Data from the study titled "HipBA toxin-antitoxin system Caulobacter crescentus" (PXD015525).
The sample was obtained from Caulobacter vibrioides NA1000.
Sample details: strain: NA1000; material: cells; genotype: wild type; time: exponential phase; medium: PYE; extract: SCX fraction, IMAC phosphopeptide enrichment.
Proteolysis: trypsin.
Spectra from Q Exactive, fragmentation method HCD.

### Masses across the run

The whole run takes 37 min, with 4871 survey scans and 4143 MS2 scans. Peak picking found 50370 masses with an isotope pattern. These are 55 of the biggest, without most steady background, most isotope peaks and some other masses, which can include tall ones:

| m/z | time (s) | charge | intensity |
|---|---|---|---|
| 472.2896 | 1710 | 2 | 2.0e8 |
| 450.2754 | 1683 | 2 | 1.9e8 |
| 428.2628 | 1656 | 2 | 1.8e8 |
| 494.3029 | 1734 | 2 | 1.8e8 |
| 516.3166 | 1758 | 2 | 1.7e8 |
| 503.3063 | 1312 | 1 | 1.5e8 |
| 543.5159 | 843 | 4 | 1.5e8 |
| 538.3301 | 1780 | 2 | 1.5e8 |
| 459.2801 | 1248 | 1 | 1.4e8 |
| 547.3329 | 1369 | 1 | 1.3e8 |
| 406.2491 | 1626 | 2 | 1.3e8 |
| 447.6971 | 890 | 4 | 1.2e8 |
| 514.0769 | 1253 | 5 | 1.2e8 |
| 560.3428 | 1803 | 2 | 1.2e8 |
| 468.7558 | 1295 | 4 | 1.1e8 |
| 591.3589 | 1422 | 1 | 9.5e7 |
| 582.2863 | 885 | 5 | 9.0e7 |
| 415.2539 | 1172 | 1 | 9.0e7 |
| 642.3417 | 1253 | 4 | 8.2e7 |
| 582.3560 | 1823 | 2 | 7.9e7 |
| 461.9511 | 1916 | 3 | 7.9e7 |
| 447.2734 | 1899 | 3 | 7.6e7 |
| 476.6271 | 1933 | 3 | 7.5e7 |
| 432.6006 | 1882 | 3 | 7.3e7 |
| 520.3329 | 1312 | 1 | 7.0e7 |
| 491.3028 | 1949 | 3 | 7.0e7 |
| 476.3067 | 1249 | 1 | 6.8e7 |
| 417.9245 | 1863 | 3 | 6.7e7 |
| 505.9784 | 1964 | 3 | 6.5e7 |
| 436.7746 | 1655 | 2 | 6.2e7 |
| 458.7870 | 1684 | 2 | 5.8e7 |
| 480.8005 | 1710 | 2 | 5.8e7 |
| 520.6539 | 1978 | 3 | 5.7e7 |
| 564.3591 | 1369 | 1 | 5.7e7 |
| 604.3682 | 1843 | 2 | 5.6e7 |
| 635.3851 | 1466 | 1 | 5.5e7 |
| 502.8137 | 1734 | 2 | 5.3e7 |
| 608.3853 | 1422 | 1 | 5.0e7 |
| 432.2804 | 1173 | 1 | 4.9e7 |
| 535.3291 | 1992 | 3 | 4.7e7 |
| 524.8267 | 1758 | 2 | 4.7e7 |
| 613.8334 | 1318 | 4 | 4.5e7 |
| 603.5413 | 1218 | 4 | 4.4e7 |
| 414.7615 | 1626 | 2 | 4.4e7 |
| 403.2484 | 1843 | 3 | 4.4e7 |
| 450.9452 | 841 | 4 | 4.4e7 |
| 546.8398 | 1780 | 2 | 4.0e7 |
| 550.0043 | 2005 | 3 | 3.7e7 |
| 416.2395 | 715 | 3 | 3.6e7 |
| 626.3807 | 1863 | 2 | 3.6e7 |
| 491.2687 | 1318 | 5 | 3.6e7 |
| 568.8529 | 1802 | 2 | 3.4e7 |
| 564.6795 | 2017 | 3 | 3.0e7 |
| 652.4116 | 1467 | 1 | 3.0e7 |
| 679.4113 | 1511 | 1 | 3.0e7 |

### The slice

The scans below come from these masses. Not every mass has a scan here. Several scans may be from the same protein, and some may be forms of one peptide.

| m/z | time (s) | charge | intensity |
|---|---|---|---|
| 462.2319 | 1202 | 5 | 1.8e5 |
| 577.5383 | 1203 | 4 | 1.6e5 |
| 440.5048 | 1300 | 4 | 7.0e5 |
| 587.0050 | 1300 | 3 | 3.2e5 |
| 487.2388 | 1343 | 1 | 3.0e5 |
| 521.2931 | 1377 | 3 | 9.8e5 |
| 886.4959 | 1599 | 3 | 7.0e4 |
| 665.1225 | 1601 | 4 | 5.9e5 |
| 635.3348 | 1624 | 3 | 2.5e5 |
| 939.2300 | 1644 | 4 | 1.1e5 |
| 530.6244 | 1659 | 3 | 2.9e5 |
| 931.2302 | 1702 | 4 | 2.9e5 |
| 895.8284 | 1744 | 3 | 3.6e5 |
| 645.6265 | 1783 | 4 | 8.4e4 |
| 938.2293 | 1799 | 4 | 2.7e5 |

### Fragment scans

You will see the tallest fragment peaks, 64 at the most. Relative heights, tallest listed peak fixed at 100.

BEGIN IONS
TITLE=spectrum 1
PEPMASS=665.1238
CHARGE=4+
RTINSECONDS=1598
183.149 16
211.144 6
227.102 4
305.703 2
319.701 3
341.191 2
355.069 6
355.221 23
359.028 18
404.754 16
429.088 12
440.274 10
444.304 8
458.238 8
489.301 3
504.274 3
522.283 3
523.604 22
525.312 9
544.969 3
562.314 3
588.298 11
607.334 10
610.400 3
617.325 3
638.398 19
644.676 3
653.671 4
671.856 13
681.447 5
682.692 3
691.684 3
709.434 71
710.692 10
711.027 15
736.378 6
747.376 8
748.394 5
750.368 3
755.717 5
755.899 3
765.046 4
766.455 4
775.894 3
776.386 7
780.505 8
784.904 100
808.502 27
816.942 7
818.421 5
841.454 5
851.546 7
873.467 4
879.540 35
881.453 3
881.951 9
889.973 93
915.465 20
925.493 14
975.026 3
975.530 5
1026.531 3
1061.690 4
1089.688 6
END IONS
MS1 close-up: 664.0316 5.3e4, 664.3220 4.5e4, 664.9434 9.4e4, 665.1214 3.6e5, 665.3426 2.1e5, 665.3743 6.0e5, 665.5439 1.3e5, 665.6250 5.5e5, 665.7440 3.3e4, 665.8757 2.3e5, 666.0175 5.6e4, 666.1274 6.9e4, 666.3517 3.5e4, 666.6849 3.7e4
Proposed sequence: IRPSAIAVAPIPEEGLGEAINDRLR (99%)
Peak labels: 444.304 y3, 522.283 y9++, 607.334 y11++, 671.856 y12++, 736.378 y13++, 784.904 y14++, 523.604 y14+++, 841.454 y15++, 889.973 y16++, 925.493 y17++, 617.325 y17+++, 975.026 y18++, 525.312 b5, 638.398 b6, 319.701 b6++, 709.434 b7, 355.221 b7++, 808.502 b8, 404.754 b8++, 879.540 b9, 440.274 b9++, 1026.531 y9-NH3, 775.894 y14-H2O++, 776.386 y14-NH3++, 881.453 y16-NH3++, 610.400 a6, 780.505 a8, 851.546 a9, 183.149 internal PI-CO, 211.144 internal PI, 227.102 internal PE, 341.191 internal RPS, 975.530 y18++ isotope

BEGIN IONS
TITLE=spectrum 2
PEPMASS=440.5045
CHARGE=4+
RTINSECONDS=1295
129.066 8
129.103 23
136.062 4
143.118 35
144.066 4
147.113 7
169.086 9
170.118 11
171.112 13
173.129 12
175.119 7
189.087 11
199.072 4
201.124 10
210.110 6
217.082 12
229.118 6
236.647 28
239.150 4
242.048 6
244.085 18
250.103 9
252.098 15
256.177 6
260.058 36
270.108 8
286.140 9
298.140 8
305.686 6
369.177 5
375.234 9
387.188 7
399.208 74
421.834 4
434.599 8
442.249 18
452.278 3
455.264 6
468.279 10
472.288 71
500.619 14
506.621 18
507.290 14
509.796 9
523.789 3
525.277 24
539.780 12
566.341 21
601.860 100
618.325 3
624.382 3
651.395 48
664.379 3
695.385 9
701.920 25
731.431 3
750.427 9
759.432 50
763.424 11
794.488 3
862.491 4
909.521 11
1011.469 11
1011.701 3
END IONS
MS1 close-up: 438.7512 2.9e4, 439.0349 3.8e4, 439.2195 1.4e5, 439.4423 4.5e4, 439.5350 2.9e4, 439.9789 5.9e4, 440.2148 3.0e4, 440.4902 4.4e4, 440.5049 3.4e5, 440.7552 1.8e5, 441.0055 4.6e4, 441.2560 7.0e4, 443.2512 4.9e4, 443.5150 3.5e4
Proposed sequence: AGLDTVAIRVPGHPLSR (99%)
Peak labels: 175.119 y1, 375.234 y3, 472.288 y4, 236.647 y4++, 763.424 y7, 862.491 y8, 509.796 y9++, 566.341 y10++, 601.860 y11++, 651.395 y12++, 434.599 y12+++, 701.920 y13++, 468.279 y13+++, 759.432 y14++, 506.621 y14+++, 129.066 b2, 455.264 y4-NH3, 750.427 y14-H2O++, 143.118 internal GL-CO, 171.112 internal GL, 173.129 internal TV-CO, 189.087 internal DT-CO, 199.072 internal DT-H2O, 201.124 internal TV, 217.082 internal DT, 229.118 internal LD, 256.177 internal RV, 286.140 internal GLD, 387.188 internal GLDT

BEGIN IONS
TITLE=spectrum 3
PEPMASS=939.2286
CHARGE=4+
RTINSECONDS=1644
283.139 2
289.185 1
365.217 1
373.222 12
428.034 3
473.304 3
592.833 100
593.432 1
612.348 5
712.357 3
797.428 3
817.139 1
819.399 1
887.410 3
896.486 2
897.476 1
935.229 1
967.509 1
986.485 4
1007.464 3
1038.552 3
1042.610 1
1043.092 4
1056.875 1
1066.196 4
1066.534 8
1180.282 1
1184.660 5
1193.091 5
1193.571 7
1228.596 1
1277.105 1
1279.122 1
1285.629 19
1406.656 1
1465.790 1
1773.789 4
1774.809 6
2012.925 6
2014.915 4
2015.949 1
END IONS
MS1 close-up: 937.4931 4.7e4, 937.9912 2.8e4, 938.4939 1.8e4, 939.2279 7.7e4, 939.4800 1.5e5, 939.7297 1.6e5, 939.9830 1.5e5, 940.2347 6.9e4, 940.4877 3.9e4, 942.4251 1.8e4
Proposed sequence: NAPFKPAAPPEW[Dioxidation]NLADLYVGRDDPRIETDLAAAK (30%)
Peak labels: 289.185 y3, 473.304 y5, 1184.660 y11, 592.833 y11++, 986.485 y26+++, 1066.196 y29+++, 283.139 b3, 797.428 b8, 1277.105 b23-NH3++, 373.222 internal PFK, 612.348 internal PFKPAA, 712.357 internal PRIETD, 1066.534 y29+++ isotope

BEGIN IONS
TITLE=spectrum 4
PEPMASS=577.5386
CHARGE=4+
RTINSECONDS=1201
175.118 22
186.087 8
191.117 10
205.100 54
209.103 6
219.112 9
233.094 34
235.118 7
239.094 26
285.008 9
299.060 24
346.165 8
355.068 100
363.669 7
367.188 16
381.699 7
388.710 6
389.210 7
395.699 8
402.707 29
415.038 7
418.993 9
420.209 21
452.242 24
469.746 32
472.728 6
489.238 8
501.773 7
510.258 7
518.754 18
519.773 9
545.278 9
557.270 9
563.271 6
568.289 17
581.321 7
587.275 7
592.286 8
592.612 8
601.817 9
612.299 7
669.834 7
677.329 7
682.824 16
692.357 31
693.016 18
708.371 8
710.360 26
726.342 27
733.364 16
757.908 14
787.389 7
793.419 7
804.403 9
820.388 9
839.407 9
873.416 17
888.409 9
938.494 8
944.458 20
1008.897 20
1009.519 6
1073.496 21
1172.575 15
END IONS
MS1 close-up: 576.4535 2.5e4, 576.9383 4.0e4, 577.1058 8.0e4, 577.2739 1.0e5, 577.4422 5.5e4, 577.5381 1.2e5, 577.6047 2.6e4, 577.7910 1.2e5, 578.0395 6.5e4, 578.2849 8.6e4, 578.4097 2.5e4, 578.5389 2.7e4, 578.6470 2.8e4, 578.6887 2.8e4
Proposed sequence: TMLGGPRDHAVVEAFNAHAADK (90%)
Peak labels: 612.299 y6, 726.342 y7, 873.416 y8, 944.458 y9, 472.728 y9++, 1073.496 y10, 1172.575 y11, 692.357 y20+++, 233.094 b2, 557.270 b6, 518.754 b10++, 346.165 b10+++, 568.289 b11++, 839.407 b16-H2O++, 205.100 a2

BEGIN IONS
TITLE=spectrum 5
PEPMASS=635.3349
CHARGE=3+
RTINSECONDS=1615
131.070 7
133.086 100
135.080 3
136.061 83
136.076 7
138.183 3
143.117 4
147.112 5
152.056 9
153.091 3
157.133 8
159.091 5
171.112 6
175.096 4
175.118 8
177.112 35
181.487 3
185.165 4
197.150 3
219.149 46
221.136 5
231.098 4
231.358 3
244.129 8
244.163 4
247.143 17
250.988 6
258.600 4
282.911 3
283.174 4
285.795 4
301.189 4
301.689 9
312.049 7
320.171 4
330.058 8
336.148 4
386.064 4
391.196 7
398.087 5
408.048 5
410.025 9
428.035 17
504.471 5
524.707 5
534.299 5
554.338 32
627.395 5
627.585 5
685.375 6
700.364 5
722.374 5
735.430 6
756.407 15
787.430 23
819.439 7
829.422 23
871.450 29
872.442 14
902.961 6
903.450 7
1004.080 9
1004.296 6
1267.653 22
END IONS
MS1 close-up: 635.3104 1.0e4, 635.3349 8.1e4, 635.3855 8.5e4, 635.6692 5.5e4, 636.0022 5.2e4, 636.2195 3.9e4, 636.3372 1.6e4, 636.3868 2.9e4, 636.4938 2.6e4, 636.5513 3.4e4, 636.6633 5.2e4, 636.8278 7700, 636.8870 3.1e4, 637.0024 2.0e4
Proposed sequence: VFFDKPWIDAMPRPGK (99%)
Peak labels: 147.112 y1, 301.189 y3, 554.338 y5, 685.375 y6, 756.407 y7, 871.450 y8, 1267.653 y11, 829.422 y14++, 902.961 y15++, 247.143 b2, 283.174 y3-H2O, 903.450 b7-NH3, 219.149 a2, 391.196 internal FDK, 159.091 immonium W

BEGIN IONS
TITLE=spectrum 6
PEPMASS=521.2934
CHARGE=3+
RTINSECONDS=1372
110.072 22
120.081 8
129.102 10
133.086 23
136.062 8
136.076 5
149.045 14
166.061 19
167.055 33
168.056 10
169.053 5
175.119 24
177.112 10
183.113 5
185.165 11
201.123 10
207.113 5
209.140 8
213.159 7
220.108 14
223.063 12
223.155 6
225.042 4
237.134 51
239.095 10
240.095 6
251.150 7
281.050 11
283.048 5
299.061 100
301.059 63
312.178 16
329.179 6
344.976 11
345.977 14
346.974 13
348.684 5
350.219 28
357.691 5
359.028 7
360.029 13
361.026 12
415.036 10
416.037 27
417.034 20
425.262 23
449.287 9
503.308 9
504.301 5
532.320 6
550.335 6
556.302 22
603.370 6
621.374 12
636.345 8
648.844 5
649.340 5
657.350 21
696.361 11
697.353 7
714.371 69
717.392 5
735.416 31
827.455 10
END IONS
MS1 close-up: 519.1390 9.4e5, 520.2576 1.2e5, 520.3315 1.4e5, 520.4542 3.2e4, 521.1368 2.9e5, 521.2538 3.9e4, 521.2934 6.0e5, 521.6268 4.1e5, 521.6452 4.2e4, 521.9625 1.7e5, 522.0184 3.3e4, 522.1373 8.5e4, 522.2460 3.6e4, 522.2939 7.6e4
Proposed sequence: VHLVTANLGTMLHR (99%)
Peak labels: 175.119 y1, 312.178 y2, 425.262 y3, 556.302 y4, 657.350 y5, 329.179 y5++, 714.371 y6, 357.691 y6++, 827.455 y7, 237.134 b2, 350.219 b3, 449.287 b4, 550.335 b5, 621.374 b6, 735.416 b7, 696.361 y6-H2O, 348.684 y6-H2O++, 532.320 b5-H2O, 209.140 a2, 183.113 internal VT-H2O, 185.165 internal LV-CO, 201.123 internal VT, 213.159 internal LV, 223.155 internal HL-CO, 251.150 internal HL, 110.072 immonium H

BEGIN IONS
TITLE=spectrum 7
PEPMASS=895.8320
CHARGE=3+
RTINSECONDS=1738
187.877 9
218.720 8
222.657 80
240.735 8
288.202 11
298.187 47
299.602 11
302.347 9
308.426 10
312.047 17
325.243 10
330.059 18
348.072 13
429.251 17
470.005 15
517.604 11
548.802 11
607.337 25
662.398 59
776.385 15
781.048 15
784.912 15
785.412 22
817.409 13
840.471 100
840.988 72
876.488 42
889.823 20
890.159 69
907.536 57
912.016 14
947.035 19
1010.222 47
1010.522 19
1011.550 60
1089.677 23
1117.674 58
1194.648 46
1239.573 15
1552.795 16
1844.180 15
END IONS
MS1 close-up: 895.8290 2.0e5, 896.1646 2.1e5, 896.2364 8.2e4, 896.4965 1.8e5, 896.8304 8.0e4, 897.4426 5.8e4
Proposed sequence: [Formyl]-IRPSAIAVAPIPEEGLGEAINDRLR (35%)
Peak labels: 288.202 y2, 222.657 y3++, 429.251 y7++, 607.337 y11++, 784.912 y14++, 1194.648 y23++, 298.187 b2, 907.536 b9, 1117.674 b11, 840.471 y7-NH3, 776.385 y14-NH3++, 1089.677 a11, 889.823 parent-H2O+++, 890.159 parent-NH3+++, 785.412 y14++ isotope

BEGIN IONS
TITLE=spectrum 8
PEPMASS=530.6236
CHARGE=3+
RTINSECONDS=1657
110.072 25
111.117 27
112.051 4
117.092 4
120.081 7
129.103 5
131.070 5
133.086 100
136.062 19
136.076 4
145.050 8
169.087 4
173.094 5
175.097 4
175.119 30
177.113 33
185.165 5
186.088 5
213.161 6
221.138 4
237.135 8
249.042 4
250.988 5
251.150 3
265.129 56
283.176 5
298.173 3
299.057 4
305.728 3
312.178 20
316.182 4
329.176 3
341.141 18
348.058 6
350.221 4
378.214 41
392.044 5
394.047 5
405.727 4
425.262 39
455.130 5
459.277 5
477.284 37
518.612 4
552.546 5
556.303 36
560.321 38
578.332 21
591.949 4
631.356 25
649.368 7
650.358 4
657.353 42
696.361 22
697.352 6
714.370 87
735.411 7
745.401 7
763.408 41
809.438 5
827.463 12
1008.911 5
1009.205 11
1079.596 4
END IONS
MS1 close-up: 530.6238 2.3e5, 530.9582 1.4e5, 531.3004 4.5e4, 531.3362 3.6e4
Relative to scan 6, this peptide measures about 27.99 Da heavier. The peaks in common include that scan's y1, y2, y3, y4, y5, y5++, y6 and y7. Moved by the same mass: that scan's b2 to 265.129, b3 to 378.214, b4 to 477.284, b5 to 578.332, b6 to 649.368.
Proposed sequence: [Formyl]-VHLVTANLGTMLHR (90%)
Peak labels: 175.119 y1, 312.178 y2, 425.262 y3, 556.303 y4, 657.353 y5, 329.176 y5++, 714.370 y6, 827.463 y7, 265.129 b2, 378.214 b3, 477.284 b4, 578.332 b5, 649.368 b6, 763.408 b7, 696.361 y6-H2O, 697.352 y6-NH3, 809.438 y7-H2O, 459.277 b4-H2O, 560.321 b5-H2O, 631.356 b6-H2O, 316.182 b6-H2O++, 745.401 b7-H2O, 237.135 a2, 350.221 a3, 735.411 a7, 173.094 internal TA, 185.165 internal LV-CO, 186.088 internal AN, 213.161 internal LV, 251.150 internal HL, 110.072 immonium H

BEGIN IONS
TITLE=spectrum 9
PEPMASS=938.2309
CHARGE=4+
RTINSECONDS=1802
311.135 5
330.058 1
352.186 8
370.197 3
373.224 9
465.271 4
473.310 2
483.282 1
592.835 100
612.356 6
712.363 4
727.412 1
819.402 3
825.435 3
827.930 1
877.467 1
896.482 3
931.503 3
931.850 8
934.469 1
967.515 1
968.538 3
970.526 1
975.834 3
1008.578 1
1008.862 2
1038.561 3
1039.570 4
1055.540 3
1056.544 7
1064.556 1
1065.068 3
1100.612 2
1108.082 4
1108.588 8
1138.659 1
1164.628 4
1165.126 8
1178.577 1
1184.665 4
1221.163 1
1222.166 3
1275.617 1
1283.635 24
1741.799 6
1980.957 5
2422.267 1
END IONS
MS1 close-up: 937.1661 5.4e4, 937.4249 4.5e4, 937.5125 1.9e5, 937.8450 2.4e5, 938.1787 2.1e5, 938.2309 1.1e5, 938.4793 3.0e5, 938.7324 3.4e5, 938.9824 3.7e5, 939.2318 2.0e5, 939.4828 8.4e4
Proposed sequence: [Formyl]-NAPFKPAAPPEWNLADLYVGRDDPRIETDLAAAK (35%)
Peak labels: 473.310 y5, 931.503 y9, 1184.665 y11, 592.835 y11++, 975.834 y26+++, 1055.540 y29+++, 311.135 b3, 825.435 b8, 1283.635 b23++, 373.224 internal PFK, 712.363 internal PRIETD

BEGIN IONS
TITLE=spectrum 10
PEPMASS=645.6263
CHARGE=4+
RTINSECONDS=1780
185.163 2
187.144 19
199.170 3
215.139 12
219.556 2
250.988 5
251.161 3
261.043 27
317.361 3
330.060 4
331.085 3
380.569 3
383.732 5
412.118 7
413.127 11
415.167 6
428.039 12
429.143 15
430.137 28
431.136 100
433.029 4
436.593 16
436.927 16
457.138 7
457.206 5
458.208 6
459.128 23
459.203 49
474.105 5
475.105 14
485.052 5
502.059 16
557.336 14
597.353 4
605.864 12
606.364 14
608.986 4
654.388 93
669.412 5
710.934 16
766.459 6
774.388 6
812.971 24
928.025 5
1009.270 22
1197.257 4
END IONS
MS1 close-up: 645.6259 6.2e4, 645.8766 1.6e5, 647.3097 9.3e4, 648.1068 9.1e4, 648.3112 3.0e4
Proposed sequence: TLLDLGLTQGFLPPPPRPAAHVLR (90%)
Peak labels: 557.336 y10++, 605.864 y11++, 654.388 y12++, 436.593 y12+++, 710.934 y13++, 812.971 y15++, 215.139 b2, 597.353 y11-NH3++, 187.144 a2, 436.927 y12+++ isotope, 606.364 y11++ isotope

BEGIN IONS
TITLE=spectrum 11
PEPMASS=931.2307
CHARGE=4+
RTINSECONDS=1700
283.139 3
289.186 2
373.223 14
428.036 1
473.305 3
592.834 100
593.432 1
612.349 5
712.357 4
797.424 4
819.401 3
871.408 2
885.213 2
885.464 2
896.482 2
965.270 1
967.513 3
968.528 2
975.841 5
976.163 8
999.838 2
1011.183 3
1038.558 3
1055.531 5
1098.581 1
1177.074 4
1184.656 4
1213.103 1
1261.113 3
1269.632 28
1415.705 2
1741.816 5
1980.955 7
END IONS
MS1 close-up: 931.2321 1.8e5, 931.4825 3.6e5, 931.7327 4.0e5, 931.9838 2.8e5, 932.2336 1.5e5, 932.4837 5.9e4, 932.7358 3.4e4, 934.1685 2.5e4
Proposed sequence: NAPFKPAAPPEWNLADLYVGRDDPRIETDLAAAK (60%)
Peak labels: 289.186 y3, 473.305 y5, 1184.656 y11, 592.834 y11++, 1055.531 y29+++, 283.139 b3, 797.424 b8, 1269.632 b23++, 1261.113 b23-NH3++, 373.223 internal PFK, 612.349 internal PFKPAA, 712.357 internal PRIETD

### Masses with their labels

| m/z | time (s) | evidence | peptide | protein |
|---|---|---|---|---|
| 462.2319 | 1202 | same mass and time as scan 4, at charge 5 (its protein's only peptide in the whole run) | TMLGGPRDHAVVEAFNAHAADK | S-adenosylmethionine-dependent methyltransferase (A0A0H3C5V4) (rests on one peptide) |
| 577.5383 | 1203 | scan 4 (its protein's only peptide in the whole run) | TMLGGPRDHAVVEAFNAHAADK | S-adenosylmethionine-dependent methyltransferase (A0A0H3C5V4) (rests on one peptide) |
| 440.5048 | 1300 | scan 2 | AGLDTVAIRVPGHPLSR | Threonylcarbamoyl-AMP synthase (A0A0H3CDG1) |
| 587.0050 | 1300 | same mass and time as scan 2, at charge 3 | AGLDTVAIRVPGHPLSR | Threonylcarbamoyl-AMP synthase (A0A0H3CDG1) |
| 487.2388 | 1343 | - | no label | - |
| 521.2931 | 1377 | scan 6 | VHLVTANLGTMLHR | astB1 |
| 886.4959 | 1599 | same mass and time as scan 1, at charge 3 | IRPSAIAVAPIPEEGLGEAINDRLR | Threonylcarbamoyl-AMP synthase (A0A0H3CDG1) |
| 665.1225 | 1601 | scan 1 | IRPSAIAVAPIPEEGLGEAINDRLR | Threonylcarbamoyl-AMP synthase (A0A0H3CDG1) |
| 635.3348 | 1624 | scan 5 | VFFDKPWIDAMPRPGK | Oligoendopeptidase F (A0A0H3CEW3) |
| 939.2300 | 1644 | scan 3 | NAPFKPAAPPEW[Dioxidation]NLADLYVGRDDPRIETDLAAAK (only a guess) | Oligoendopeptidase F (A0A0H3CEW3), if the peptide is right |
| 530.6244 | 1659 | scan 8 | [Formyl]-VHLVTANLGTMLHR | astB1 |
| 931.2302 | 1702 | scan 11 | NAPFKPAAPPEWNLADLYVGRDDPRIETDLAAAK (uncertain) | Oligoendopeptidase F (A0A0H3CEW3), if the peptide is right |
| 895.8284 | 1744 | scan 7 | [Formyl]-IRPSAIAVAPIPEEGLGEAINDRLR (only a guess) | Threonylcarbamoyl-AMP synthase (A0A0H3CDG1), if the peptide is right |
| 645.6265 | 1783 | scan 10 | TLLDLGLTQGFLPPPPRPAAHVLR | astB1 |
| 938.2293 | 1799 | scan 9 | [Formyl]-NAPFKPAAPPEWNLADLYVGRDDPRIETDLAAAK (only a guess) | Oligoendopeptidase F (A0A0H3CEW3), if the peptide is right |

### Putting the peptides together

- Scans 1 and 2: 2 peptides of Threonylcarbamoyl-AMP synthase (CCNA_03501, A0A0H3CDG1). These scans cover residues 121-137 and 294-318 of its 325 residues. Scan 7 may belong here too.
- Scans 6, 8 and 10: 2 peptides of N-succinylarginine dihydrolase 1 (astB1, Q9AAL4). These scans cover residues 50-73 and 124-137 of its 426 residues.